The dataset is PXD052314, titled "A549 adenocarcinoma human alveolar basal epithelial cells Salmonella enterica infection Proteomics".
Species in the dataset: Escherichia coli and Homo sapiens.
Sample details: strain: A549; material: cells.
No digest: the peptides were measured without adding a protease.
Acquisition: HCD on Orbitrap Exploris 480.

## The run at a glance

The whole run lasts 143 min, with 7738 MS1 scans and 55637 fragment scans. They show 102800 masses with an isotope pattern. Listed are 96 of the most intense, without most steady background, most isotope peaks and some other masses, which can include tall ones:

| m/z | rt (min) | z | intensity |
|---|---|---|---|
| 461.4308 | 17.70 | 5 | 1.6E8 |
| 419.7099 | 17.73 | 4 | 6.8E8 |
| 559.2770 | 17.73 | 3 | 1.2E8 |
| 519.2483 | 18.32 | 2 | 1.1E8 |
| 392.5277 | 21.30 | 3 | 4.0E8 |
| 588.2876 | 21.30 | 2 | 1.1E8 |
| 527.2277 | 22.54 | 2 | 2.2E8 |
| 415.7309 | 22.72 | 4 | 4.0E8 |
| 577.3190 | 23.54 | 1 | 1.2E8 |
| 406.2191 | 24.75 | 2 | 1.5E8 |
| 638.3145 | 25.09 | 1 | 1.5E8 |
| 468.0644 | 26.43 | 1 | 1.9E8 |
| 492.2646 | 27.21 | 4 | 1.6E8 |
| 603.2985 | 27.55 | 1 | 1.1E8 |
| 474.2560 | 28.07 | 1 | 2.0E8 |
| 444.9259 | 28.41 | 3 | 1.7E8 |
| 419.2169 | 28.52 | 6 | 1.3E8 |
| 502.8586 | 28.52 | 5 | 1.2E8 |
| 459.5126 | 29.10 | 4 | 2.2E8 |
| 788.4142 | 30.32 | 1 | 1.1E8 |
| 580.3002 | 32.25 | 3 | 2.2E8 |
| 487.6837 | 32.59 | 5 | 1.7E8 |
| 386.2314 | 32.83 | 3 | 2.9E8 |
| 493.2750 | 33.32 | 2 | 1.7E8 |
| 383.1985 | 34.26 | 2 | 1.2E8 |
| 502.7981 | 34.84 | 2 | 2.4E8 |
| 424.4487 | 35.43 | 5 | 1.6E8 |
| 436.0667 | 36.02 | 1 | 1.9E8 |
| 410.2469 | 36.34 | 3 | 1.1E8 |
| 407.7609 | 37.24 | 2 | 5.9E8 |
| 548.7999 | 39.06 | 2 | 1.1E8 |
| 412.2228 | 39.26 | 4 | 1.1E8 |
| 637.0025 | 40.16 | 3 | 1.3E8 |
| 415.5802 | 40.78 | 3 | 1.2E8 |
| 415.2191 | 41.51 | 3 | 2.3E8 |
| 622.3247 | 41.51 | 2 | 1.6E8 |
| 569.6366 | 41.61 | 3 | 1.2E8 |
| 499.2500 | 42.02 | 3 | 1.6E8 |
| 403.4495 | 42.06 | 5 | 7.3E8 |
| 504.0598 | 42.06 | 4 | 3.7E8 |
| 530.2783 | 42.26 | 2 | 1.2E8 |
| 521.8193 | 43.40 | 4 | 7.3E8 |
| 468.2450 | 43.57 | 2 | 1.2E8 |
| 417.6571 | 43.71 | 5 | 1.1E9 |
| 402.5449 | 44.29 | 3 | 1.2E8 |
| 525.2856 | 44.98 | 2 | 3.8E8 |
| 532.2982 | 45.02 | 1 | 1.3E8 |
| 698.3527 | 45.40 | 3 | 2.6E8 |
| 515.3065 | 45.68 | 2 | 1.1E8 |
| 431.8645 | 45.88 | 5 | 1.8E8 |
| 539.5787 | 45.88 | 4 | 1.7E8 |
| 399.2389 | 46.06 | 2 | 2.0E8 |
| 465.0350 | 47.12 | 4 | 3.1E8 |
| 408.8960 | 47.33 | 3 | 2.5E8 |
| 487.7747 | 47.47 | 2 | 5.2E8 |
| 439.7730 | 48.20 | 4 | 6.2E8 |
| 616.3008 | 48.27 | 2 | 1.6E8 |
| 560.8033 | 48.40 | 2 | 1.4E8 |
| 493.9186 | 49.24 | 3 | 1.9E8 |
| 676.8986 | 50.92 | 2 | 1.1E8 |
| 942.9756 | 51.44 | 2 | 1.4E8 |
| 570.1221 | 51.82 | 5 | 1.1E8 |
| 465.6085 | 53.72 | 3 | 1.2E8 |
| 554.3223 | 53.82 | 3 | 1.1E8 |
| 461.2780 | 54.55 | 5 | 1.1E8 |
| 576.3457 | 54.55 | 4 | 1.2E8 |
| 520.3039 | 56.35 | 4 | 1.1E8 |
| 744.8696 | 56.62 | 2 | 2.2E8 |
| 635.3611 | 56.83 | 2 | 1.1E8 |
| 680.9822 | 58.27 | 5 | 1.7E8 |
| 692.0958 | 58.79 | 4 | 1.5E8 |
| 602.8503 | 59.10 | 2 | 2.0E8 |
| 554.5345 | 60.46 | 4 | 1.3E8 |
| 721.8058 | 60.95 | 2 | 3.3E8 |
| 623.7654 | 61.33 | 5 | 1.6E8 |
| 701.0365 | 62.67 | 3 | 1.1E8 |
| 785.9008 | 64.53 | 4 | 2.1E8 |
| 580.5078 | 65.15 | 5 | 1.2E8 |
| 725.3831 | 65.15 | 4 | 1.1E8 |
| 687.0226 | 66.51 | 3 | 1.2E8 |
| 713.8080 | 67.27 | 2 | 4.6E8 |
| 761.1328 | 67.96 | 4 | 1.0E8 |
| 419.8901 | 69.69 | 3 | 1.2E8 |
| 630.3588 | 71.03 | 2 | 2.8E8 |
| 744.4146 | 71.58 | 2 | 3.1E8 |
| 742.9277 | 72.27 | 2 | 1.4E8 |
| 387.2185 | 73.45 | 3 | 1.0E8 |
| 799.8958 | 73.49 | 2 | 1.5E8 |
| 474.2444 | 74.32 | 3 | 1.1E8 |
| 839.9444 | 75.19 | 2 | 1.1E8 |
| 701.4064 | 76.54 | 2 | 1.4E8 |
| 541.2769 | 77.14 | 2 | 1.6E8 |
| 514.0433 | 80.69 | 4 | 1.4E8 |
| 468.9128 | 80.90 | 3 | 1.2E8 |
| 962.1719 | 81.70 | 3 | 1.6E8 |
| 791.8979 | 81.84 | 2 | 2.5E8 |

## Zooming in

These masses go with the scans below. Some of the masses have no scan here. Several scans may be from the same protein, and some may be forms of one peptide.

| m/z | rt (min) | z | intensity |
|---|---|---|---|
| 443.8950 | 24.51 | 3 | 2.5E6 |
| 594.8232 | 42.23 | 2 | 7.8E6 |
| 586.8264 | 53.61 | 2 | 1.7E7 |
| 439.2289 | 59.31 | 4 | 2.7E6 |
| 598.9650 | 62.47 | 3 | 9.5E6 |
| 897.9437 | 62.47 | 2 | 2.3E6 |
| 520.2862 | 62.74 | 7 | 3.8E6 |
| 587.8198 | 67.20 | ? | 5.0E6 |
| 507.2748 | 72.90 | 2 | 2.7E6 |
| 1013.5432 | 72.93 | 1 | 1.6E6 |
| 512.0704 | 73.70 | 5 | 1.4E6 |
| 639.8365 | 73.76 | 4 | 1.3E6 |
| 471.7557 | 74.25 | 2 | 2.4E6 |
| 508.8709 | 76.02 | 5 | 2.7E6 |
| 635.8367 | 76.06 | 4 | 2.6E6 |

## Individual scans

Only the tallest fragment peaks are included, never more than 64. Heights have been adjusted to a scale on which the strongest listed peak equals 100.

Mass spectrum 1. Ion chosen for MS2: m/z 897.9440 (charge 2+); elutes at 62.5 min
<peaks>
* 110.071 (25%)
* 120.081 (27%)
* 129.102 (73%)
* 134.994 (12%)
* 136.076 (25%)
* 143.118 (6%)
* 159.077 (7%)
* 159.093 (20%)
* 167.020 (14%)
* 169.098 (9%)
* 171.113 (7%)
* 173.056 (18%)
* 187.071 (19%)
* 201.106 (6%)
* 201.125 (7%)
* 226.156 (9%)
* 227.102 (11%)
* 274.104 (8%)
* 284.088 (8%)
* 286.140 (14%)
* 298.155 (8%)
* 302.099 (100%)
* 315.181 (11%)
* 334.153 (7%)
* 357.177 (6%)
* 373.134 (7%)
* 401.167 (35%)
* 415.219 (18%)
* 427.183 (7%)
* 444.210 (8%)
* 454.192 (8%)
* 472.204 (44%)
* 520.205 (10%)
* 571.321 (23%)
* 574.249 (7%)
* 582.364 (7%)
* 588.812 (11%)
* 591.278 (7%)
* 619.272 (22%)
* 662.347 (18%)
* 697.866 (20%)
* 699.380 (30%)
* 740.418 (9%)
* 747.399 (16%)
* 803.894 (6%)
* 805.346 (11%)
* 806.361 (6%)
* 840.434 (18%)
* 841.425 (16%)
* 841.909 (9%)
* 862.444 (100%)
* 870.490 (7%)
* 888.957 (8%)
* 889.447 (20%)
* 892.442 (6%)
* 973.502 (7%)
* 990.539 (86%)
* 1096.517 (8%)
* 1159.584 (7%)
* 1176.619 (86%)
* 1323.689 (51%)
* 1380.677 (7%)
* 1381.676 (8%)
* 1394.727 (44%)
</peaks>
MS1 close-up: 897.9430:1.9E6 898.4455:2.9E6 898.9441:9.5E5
Match: DGEVAFWKYQRPEGL (confidence 99%)
From: Probable cytosolic iron-sulfur protein assembly protein CIAO1 (CIAO1, O76071)
Marked peaks:
- b3, 302.10
- y7, 862.44
- y9, 1176.62
- y8, 990.54
- y10, 1323.69
- b5, 472.20
- y11, 1394.73
- b4, 401.17
- y6, 699.38
- imm. F, 120.08
- imm. Y, 136.08
- y5, 571.32
- b6, 619.27
- imm. W, 159.09
- y11++, 697.87
- GE internal, 187.07
- y10++, 662.35
- b2, 173.06
- y14++, 840.43
- y4, 415.22
- y12++, 747.40
- GEV internal, 286.14
- y9++, 588.81
- WK internal, 315.18
- b7, 805.35
- PE internal, 227.10
- a3, 274.10
- b5-H2O, 454.19
- b9, 1096.52
- b11 isotope, 1381.68
- b3-H2O, 284.09
- a5, 444.21
- y2-H2O, 171.11
- FW internal, 334.15
- b11, 1380.68
- a6, 591.28
- y9-NH3, 1159.58
- GE-CO internal, 159.08
- GEVA internal, 357.18
- b13++, 803.89

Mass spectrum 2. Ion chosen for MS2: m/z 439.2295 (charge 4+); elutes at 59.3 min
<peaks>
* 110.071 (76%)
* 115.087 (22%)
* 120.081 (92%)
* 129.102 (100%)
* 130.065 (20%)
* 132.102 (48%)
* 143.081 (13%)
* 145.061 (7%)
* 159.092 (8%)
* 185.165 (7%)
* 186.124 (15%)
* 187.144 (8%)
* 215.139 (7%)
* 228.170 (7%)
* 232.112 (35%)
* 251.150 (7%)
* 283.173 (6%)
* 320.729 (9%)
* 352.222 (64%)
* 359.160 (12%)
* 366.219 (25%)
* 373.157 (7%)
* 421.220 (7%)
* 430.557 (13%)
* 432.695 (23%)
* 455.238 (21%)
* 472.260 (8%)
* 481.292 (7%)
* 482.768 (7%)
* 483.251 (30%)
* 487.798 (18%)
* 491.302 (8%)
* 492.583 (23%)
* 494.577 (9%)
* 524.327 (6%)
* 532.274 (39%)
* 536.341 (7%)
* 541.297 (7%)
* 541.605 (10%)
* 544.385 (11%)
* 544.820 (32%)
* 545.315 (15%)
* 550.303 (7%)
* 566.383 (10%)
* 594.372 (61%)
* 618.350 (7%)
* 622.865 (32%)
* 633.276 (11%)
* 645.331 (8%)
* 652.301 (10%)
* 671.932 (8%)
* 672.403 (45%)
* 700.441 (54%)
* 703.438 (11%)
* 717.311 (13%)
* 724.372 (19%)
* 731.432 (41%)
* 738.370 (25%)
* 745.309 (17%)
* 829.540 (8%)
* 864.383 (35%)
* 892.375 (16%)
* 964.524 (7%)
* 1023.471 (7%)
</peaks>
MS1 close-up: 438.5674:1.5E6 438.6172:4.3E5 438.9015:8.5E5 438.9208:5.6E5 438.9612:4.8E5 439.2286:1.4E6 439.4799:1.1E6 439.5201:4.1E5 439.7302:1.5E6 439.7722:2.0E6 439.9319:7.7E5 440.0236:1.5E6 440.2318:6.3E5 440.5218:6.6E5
Match: LGRVPAHPDSRCWFL (confidence 99%)
From: Probable cytosolic iron-sulfur protein assembly protein CIAO1 (CIAO1, O76071)
Marked peaks:
- imm. F, 120.08
- imm. H, 110.07
- b6, 594.37
- y1, 132.10
- b7, 731.43
- b7++, 366.22
- b13++, 738.37
- b13+++, 492.58
- PDSRCW internal, 745.31
- b12+++, 430.56
- a7, 703.44
- b14+++, 541.61
- b9++, 472.26
- b12++, 645.33
- imm. W, 159.09
- y8, 1023.47

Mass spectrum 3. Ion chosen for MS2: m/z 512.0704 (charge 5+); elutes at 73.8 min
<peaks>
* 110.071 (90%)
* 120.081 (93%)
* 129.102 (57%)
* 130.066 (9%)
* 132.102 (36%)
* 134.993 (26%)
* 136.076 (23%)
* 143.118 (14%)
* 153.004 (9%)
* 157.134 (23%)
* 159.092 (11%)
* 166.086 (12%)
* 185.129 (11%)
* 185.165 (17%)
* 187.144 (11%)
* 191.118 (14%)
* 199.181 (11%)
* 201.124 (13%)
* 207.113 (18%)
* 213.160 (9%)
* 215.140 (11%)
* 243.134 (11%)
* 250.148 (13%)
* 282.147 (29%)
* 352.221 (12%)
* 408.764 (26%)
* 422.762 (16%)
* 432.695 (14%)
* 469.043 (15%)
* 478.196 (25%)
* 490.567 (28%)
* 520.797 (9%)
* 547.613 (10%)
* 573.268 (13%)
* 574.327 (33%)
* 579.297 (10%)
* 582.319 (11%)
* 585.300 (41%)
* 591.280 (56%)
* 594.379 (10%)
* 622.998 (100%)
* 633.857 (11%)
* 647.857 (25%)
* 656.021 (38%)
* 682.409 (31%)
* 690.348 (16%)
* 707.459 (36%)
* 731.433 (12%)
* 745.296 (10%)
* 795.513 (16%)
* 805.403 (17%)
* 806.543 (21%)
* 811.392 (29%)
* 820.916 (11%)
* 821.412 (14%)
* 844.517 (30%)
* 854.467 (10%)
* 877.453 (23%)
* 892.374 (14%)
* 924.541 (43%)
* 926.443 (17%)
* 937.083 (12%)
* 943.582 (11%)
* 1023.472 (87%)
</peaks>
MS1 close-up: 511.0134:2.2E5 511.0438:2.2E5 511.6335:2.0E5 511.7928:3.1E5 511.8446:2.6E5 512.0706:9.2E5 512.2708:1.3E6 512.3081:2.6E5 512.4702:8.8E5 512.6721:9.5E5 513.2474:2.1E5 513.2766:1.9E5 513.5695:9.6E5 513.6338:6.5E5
Match: M[+15.9949]KDSLVLLGRVPAHPDSRCWFL (confidence 90%)
From: Probable cytosolic iron-sulfur protein assembly protein CIAO1 (CIAO1, O76071)
Marked peaks:
- y16+++, 623.00
- imm. F, 120.08
- imm. H, 110.07
- y8, 1023.47
- b5, 591.28
- y15+++, 585.30
- y17+++, 656.02
- y1, 132.10
- y6, 811.39
- b4, 478.20
- y15++, 877.45
- LV-CO internal, 185.17
- b6, 690.35
- y14++ isotope, 821.41
- SL internal, 201.12
- b5-H2O, 573.27
- y14++, 820.92
- imm. W, 159.09
- y14+++, 547.61
- LV internal, 213.16

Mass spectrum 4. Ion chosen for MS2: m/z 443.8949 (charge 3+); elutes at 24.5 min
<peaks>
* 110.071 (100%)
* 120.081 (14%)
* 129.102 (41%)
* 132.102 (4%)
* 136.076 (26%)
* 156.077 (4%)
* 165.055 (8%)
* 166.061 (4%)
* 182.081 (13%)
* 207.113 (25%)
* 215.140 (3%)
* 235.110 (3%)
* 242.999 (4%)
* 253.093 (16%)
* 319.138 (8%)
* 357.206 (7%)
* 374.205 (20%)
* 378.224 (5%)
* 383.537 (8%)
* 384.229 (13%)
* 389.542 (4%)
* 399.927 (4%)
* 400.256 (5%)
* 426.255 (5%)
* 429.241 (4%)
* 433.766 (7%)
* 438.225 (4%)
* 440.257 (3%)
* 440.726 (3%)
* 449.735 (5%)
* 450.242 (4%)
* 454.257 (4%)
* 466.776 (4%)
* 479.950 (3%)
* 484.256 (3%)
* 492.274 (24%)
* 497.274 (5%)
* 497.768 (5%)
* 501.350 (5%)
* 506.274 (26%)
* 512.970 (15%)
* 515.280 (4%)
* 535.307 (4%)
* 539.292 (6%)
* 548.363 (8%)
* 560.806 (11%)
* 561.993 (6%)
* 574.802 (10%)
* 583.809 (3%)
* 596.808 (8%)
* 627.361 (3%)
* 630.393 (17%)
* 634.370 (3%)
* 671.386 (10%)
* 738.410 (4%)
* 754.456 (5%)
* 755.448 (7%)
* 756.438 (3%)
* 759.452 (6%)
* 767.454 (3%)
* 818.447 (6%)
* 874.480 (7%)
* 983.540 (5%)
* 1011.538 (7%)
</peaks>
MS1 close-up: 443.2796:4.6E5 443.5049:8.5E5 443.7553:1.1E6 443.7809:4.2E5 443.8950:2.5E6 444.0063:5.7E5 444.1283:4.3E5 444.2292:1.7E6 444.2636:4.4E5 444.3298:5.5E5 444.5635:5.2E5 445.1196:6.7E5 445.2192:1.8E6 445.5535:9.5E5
Match: HDKPRYTLHY (confidence 90%)
From: Heat shock protein 75 kDa, mitochondrial (TRAP1, Q12931)
Marked peaks:
- imm. H, 110.07
- b8++, 506.27
- imm. Y, 136.08
- b2, 253.09
- y1, 182.08
- b9++, 574.80
- y2, 319.14
- y9++, 596.81
- b8, 1011.54
- y8++, 539.29
- b7++, 449.74
- a8, 983.54
- b8-H2O++, 497.27
- parent-NH3+++, 438.23
- b7-H2O++, 440.73

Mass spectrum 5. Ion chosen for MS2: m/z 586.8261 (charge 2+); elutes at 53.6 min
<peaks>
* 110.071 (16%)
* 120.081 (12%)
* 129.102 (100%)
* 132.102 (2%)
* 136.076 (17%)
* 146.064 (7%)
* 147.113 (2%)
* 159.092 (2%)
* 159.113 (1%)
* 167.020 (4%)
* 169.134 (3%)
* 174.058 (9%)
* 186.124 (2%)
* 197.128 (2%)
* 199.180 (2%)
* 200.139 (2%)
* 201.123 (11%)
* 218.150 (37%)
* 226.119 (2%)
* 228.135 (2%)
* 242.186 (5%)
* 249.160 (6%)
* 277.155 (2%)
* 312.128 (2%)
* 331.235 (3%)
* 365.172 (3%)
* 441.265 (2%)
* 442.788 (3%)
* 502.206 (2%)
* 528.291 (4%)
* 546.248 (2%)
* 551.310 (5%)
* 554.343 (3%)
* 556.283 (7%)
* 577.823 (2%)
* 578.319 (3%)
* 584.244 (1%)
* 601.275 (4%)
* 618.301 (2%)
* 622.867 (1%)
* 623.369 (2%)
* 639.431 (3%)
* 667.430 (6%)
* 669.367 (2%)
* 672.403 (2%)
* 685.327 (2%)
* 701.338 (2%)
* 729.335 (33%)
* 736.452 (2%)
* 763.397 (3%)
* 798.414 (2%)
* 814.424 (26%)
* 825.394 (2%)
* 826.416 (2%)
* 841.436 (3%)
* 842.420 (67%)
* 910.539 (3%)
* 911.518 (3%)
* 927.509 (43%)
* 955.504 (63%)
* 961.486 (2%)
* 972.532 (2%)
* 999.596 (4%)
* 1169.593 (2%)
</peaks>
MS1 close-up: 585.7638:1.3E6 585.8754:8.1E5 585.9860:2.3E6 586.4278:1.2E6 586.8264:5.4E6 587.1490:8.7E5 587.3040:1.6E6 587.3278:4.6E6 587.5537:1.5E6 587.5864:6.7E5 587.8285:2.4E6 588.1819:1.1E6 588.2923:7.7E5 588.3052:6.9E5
Match: [+42.0106]-MDGRVQLIKA (confidence 99%)
From: Retrotransposon Gag-like protein 8C (RTL8C, A6ZKI3)
Marked peaks:
- b7, 842.42
- b8, 955.50
- a8, 927.51
- y2, 218.15
- b6, 729.34
- a7, 814.42
- y2-NH3, 201.12
- b1, 174.06
- a1, 146.06
- IK internal, 242.19
- b5, 601.28
- y9, 999.60
- b6++, 365.17
- y8++, 442.79
- y3, 331.24
- parent-NH3++, 578.32
- parent-H2O++, 577.82
- b4, 502.21
- VQ internal, 228.14
- a6, 701.34
- b7-NH3, 825.39
- y2-H2O, 200.14
- b5-NH3, 584.24

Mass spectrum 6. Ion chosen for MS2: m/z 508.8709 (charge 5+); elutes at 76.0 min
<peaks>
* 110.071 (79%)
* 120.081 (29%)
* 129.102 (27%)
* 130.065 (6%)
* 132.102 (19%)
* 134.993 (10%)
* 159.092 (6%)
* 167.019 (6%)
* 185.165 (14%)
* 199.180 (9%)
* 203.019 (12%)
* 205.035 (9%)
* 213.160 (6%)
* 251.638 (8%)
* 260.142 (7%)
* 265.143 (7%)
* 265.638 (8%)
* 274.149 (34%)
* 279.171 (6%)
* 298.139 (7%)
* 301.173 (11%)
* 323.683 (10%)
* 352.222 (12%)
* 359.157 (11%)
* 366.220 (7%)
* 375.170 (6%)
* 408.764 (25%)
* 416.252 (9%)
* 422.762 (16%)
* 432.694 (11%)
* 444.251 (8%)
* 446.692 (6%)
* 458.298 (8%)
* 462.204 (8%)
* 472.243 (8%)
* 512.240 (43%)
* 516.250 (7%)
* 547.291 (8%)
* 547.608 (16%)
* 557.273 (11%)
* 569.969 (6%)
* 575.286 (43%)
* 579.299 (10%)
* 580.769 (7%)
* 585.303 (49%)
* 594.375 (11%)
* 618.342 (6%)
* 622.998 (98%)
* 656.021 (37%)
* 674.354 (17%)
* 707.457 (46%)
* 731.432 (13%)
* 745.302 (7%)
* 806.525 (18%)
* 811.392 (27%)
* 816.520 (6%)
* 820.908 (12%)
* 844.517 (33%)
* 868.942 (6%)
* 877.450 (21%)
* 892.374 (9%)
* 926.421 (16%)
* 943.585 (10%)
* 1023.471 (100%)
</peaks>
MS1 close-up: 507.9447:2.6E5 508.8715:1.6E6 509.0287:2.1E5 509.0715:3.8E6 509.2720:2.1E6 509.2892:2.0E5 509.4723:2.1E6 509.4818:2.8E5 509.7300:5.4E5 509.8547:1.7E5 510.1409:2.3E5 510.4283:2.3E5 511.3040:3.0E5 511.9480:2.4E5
Against scan 3, the neutral mass is about 16.00 Da lighter. Shared peaks include scan 3's y6, y8, y14++, y14+++, y15++, y15+++, y16+++ and y17+++. Shifted by that mass: scan 3's b4 to 462.20, b5 to 575.29, b6 to 674.35.
Match: MKDSLVLLGRVPAHPDSRCWFL (confidence 99%)
From: Probable cytosolic iron-sulfur protein assembly protein CIAO1 (CIAO1, O76071)
Marked peaks:
- y8, 1023.47
- y16+++, 623.00
- imm. H, 110.07
- y15+++, 585.30
- b5, 575.29
- y8++, 512.24
- y17+++, 656.02
- imm. F, 120.08
- y6, 811.39
- y15++, 877.45
- y1, 132.10
- b6, 674.35
- y7, 926.42
- y14+++, 547.61
- LV-CO internal, 185.17
- y14++, 820.91
- b5-H2O, 557.27
- b4, 462.20
- a5, 547.29
- y9++, 580.77
- b2, 260.14
- LV internal, 213.16
- y15-NH3++, 868.94
- y2, 279.17
- b3, 375.17
- imm. W, 159.09

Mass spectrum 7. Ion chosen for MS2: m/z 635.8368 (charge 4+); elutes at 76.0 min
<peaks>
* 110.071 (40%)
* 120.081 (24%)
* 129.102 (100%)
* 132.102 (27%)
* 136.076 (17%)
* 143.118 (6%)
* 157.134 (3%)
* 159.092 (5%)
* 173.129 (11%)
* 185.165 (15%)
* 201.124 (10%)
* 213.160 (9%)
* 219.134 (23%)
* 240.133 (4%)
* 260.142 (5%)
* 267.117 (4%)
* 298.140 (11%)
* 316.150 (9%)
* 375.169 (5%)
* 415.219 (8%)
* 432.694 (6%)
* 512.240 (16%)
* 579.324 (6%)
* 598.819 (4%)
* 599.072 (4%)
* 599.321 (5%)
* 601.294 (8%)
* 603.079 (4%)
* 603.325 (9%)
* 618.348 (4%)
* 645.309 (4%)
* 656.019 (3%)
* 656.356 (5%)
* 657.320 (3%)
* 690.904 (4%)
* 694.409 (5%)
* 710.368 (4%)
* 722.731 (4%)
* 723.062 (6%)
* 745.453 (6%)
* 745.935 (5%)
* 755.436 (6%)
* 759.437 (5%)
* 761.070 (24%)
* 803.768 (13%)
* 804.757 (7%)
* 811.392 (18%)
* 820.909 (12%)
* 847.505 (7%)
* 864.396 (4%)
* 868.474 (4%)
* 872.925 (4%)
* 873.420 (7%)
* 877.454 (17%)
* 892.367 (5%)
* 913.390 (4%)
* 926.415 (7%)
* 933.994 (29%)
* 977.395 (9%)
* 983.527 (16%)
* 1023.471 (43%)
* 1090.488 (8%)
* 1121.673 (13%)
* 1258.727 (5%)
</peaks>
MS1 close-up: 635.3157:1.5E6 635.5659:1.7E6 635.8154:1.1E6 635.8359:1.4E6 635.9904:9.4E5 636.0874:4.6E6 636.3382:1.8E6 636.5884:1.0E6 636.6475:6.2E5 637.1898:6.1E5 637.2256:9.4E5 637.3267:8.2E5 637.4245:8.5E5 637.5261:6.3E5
Same neutral mass as scan 6, at another charge and at about the same time. The peaks in common include scan 6's y1, y6, y7, y8, y8++, y14++, y15++ and y17+++.
Match: MKDSLVLLGRVPAHPDSRCWFL (confidence 99%)
From: Probable cytosolic iron-sulfur protein assembly protein CIAO1 (CIAO1, O76071)
Marked peaks:
- y8, 1023.47
- imm. H, 110.07
- y16++, 933.99
- y1, 132.10
- y20+++, 761.07
- imm. F, 120.08
- y6, 811.39
- y15++, 877.45
- y8++, 512.24
- y17++, 983.53
- LV-CO internal, 185.17
- y21+++, 803.77
- y14++, 820.91
- SL-CO internal, 173.13
- DSL-H2O internal, 298.14
- SL internal, 201.12
- y21++++ isotope, 603.33
- DSL internal, 316.15
- LV internal, 213.16
- DSLV internal, 415.22
- y7, 926.42
- y19+++ isotope, 723.06
- b14++, 759.44
- y17+++ isotope, 656.36
- b2, 260.14
- imm. W, 159.09
- b3, 375.17
- y21++++, 603.08
- y19+++, 722.73
- b13++, 690.90
- y17+++, 656.02

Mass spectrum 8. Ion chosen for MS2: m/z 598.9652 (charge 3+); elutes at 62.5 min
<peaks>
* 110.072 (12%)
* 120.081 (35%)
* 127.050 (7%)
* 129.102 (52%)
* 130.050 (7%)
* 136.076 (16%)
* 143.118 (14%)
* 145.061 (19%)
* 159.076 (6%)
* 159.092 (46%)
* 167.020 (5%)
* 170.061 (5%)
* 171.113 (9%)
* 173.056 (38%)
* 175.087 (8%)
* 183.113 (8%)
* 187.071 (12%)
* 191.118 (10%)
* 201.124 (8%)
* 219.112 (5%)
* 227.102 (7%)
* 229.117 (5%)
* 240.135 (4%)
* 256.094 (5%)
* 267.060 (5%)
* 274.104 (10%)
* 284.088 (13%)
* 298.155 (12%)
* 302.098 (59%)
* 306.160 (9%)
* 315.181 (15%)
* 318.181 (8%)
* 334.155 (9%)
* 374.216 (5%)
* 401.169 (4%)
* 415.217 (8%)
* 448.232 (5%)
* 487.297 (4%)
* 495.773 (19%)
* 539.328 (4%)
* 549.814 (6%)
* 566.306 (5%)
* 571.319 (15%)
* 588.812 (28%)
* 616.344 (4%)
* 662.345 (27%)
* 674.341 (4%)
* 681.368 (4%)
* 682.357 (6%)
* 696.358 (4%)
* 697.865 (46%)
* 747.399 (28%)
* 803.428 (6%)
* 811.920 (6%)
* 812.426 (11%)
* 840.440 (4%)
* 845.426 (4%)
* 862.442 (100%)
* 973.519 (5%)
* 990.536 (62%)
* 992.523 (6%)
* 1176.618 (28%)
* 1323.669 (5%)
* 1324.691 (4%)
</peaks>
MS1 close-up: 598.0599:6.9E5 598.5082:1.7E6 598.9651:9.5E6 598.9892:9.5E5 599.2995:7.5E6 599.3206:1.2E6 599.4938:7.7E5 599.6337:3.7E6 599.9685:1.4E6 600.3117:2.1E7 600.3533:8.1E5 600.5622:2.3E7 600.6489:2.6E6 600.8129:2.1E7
Same neutral mass as scan 1, at another charge and at about the same time. Shared peaks include scan 1's y5, y7, y8, y9, y9++, y10++, y11++ and y12++.
Match: DGEVAFWKYQRPEGL (confidence 99%)
From: Probable cytosolic iron-sulfur protein assembly protein CIAO1 (CIAO1, O76071)
Marked peaks:
- y7, 862.44
- y8, 990.54
- b3, 302.10
- y11++, 697.87
- imm. W, 159.09
- b2, 173.06
- imm. F, 120.08
- y12++, 747.40
- y9++, 588.81
- y9, 1176.62
- y10++, 662.35
- y8++, 495.77
- a2, 145.06
- imm. Y, 136.08
- WK internal, 315.18
- y5, 571.32
- b3-H2O, 284.09
- GE internal, 187.07
- a3, 274.10
- AF-CO internal, 191.12
- FW-CO internal, 306.16
- FW internal, 334.16
- y2-H2O, 171.11
- y4, 415.22
- EV-CO internal, 201.12
- VAF internal, 318.18
- PE internal, 227.10
- y6-NH3, 682.36
- y13++, 811.92
- GE-CO internal, 159.08
- EV internal, 229.12
- AF internal, 219.11
- YQR internal, 448.23
- y8-NH3, 973.52
- y6-H2O, 681.37
- b4, 401.17

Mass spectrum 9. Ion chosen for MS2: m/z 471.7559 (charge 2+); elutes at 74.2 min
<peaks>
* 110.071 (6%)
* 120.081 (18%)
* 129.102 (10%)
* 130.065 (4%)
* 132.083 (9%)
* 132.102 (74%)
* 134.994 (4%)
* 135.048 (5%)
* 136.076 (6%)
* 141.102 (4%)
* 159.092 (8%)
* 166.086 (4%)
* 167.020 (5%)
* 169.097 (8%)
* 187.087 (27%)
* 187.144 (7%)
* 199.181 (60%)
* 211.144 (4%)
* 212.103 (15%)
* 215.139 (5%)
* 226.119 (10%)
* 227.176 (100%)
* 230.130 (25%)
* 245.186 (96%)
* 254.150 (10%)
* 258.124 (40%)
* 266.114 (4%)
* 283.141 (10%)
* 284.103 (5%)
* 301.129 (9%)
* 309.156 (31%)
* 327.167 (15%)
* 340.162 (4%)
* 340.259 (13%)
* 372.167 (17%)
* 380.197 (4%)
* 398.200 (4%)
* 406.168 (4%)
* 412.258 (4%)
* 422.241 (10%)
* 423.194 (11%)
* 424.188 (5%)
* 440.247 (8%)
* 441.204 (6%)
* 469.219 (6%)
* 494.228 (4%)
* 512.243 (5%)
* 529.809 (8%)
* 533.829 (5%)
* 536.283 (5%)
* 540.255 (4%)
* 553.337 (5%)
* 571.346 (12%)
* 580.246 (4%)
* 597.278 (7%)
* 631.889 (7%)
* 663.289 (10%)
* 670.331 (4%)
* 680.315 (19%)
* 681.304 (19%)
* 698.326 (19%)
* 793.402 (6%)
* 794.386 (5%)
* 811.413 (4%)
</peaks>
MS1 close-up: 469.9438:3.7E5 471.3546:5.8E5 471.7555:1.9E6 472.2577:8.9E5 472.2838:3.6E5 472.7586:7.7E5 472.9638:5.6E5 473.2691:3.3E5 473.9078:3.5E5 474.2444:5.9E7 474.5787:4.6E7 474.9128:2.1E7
Match: AWNPAGTLL (confidence 99%)
From: Probable cytosolic iron-sulfur protein assembly protein CIAO1 (CIAO1, O76071)
Marked peaks:
- y2-H2O, 227.18
- y2, 245.19
- y1, 132.10
- b2, 258.12
- a2, 230.13
- b7, 698.33
- b7-NH3, 681.30
- b7-H2O, 680.32
- b3, 372.17
- PAGT internal, 327.17
- NP internal, 212.10
- y6, 571.35
- PAG internal, 226.12
- NPA internal, 283.14
- WN internal, 301.13
- imm. W, 159.09
- PA internal, 169.10
- b6, 597.28
- TL-CO internal, 187.14
- b4, 469.22
- b8-H2O, 793.40
- TL internal, 215.14
- b8-NH3, 794.39
- y6-H2O, 553.34
- b6-NH3, 580.25
- NPAG internal, 340.16
- b8, 811.41
- a7, 670.33
- PA-CO internal, 141.10
- b5, 540.26

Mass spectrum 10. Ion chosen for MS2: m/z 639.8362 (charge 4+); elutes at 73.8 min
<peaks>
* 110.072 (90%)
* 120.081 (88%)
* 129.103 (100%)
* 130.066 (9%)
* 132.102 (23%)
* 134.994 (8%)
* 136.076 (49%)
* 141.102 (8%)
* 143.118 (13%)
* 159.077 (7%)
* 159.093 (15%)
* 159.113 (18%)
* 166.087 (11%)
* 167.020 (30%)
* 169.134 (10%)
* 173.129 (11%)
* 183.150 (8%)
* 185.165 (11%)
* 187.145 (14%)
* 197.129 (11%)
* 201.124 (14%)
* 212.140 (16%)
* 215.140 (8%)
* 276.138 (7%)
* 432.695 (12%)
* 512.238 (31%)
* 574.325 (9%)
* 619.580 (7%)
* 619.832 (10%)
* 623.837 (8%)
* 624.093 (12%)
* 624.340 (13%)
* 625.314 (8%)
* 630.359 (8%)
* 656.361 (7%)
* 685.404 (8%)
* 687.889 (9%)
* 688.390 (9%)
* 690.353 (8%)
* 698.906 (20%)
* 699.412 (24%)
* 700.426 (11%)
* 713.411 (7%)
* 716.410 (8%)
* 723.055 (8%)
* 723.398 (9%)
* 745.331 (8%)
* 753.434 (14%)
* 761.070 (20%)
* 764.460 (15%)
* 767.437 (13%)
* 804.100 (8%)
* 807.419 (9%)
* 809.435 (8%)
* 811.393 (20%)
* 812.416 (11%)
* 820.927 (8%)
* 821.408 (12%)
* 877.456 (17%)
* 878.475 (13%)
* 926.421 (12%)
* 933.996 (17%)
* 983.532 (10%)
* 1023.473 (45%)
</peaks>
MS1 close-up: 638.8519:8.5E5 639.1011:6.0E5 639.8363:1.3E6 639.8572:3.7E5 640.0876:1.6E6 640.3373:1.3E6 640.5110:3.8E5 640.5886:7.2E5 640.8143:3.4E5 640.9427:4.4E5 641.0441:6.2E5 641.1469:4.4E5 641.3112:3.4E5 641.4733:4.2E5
Same neutral mass as scan 3, at another charge and at about the same time. The peaks in common include scan 3's b6, y1, y6, y8 and y15++.
Match: M[+15.9949]KDSLVLLGRVPAHPDSRCWFL (confidence 90%)
From: Probable cytosolic iron-sulfur protein assembly protein CIAO1 (CIAO1, O76071)
Marked peaks:
- imm. H, 110.07
- imm. F, 120.08
- y8, 1023.47
- y8++, 512.24
- b13++ isotope, 699.41
- y1, 132.10
- y6, 811.39
- b13++, 698.91
- y20+++, 761.07
- y16++, 934.00
- y15++, 877.46
- b2-CH4SO, 212.14
- imm. W, 159.09
- SL internal, 201.12
- parent-CH4SO++++ 2nd isotope, 624.34
- b14++, 767.44
- parent-CH4SO++++ isotope, 624.09
- y7, 926.42
- SL-CO internal, 173.13
- VP internal, 197.13
- VP-CO internal, 169.13
- y17++, 983.53
- parent-CH4SO++++, 623.84
- b6, 690.35
- b2, 276.14

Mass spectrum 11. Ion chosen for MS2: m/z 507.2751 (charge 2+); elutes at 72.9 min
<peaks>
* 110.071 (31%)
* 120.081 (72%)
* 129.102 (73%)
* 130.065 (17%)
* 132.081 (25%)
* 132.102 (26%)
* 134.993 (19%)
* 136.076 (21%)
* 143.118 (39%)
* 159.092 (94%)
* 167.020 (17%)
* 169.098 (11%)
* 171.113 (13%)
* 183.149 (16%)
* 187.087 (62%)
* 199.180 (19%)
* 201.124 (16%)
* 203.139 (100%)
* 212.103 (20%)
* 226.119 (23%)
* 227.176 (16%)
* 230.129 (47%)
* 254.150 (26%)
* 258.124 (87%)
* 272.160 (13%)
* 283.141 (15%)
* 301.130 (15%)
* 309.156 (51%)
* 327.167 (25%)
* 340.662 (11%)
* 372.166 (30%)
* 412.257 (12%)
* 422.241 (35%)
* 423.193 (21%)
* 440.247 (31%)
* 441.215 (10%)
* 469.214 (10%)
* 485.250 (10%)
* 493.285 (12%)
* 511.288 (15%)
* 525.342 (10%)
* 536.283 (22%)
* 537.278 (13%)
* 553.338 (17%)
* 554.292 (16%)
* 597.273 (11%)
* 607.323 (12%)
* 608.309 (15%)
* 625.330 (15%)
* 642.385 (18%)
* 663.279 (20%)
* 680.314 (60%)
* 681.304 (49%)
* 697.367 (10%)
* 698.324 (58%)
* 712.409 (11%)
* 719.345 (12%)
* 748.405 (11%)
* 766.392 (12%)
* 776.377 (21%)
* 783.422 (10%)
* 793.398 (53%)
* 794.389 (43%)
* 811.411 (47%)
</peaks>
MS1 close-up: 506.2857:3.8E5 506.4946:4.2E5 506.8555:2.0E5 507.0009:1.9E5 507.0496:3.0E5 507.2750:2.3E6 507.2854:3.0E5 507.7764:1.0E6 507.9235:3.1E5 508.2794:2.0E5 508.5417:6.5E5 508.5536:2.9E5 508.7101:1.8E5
Compared with scan 9, this peptide measures about 71.04 Da heavier. The peaks in common include that scan's b2, b3, b4, b6, b7 and b8. Moved by the same mass: that scan's y1 to 203.14 (y2 here), y6 to 642.39 (y7 here).
Match: AWNPAGTLLA (confidence 99%)
From: Probable cytosolic iron-sulfur protein assembly protein CIAO1 (CIAO1, O76071)
Marked peaks:
- y2, 203.14
- imm. W, 159.09
- b2, 258.12
- b7-H2O, 680.31
- b7, 698.32
- b8-H2O, 793.40
- b7-NH3, 681.30
- a2, 230.13
- b8, 811.41
- b8-NH3, 794.39
- PAGTL internal, 440.25
- b3, 372.17
- GTL-H2O internal, 254.15
- PAGT internal, 327.17
- PAG internal, 226.12
- y7, 642.39
- PAGTLL internal, 553.34
- NPA internal, 283.14
- GTL internal, 272.16
- b6, 597.27
- b4, 469.21

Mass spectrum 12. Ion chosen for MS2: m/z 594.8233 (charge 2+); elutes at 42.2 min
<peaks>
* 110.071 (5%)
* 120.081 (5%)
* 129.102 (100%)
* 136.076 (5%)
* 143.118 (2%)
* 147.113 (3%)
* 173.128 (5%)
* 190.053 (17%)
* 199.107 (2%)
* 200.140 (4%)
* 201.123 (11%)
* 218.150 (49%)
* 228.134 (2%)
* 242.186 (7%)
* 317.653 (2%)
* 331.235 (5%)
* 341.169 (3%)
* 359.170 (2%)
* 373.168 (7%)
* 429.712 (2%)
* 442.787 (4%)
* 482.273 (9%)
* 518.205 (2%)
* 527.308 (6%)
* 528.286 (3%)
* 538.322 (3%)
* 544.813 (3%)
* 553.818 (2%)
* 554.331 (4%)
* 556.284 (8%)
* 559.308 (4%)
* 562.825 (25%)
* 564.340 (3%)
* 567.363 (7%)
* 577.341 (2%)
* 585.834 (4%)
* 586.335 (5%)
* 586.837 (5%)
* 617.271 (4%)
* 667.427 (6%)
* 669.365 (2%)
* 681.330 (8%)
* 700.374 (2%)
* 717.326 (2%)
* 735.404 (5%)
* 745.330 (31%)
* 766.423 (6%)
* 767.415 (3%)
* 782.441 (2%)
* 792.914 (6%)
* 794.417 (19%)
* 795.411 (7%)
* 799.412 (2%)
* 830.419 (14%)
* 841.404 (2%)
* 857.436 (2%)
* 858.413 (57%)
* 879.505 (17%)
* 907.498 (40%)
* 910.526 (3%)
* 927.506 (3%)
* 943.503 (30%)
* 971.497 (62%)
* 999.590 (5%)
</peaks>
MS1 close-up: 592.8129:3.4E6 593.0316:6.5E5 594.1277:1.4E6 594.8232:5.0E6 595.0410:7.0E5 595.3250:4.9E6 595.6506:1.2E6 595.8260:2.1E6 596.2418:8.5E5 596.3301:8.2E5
Compared with scan 5, the neutral mass is about 15.99 Da heavier. Shared peaks include that scan's y2, y3, y8++ and y9. Moved by the same mass, divided by the ion's charge: that scan's b1 to 190.05, b4 to 518.21, b5 to 617.27, b6 to 745.33, b6++ to 373.17.
Match: [+42.0106]-M[+15.9949]DGRVQLIKA (confidence 99%)
From: Retrotransposon Gag-like protein 8C (RTL8C, A6ZKI3)
Marked peaks:
- b8, 971.50
- b7, 858.41
- y2, 218.15
- b8-CH4SO, 907.50
- b6, 745.33
- a8, 943.50
- parent-CH4SO++, 562.83
- b7-CH4SO, 794.42
- b1, 190.05
- a7, 830.42
- y2-NH3, 201.12
- b6-CH4SO, 681.33
- b6++, 373.17
- y9, 999.59
- y3, 331.24
- y8++, 442.79
- y2-H2O, 200.14
- b5, 617.27
- b7++, 429.71
- b4, 518.21

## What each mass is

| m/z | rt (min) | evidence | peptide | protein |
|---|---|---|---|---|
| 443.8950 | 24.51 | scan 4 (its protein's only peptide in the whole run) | HDKPRYTLHY | TRAP1 (rests on one peptide) |
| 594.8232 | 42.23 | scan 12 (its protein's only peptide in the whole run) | [+42.0106]-M[+15.9949]DGRVQLIKA | RTL8C (rests on one peptide) |
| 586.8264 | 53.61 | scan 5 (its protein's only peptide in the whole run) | [+42.0106]-MDGRVQLIKA | RTL8C (rests on one peptide) |
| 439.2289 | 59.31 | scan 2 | LGRVPAHPDSRCWFL | CIAO1 |
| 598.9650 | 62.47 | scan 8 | DGEVAFWKYQRPEGL | CIAO1 |
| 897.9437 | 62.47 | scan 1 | DGEVAFWKYQRPEGL | CIAO1 |
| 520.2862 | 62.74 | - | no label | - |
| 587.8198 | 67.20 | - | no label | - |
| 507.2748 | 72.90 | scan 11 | AWNPAGTLLA | CIAO1 |
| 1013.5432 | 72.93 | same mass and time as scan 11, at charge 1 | AWNPAGTLLA | CIAO1 |
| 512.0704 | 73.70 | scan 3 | M[+15.9949]KDSLVLLGRVPAHPDSRCWFL | CIAO1 |
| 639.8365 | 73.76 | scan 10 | M[+15.9949]KDSLVLLGRVPAHPDSRCWFL | CIAO1 |
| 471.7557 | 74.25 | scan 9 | AWNPAGTLL | CIAO1 |
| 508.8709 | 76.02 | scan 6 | MKDSLVLLGRVPAHPDSRCWFL | CIAO1 |
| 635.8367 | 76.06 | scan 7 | MKDSLVLLGRVPAHPDSRCWFL | CIAO1 |

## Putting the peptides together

- Scans 1, 2, 3, 6, 7, 8, 9, 10 and 11: 5 peptides of Probable cytosolic iron-sulfur protein assembly protein CIAO1 (CIAO1, O76071). These scans cover residues 1-32 and 325-339 of its 339 residues.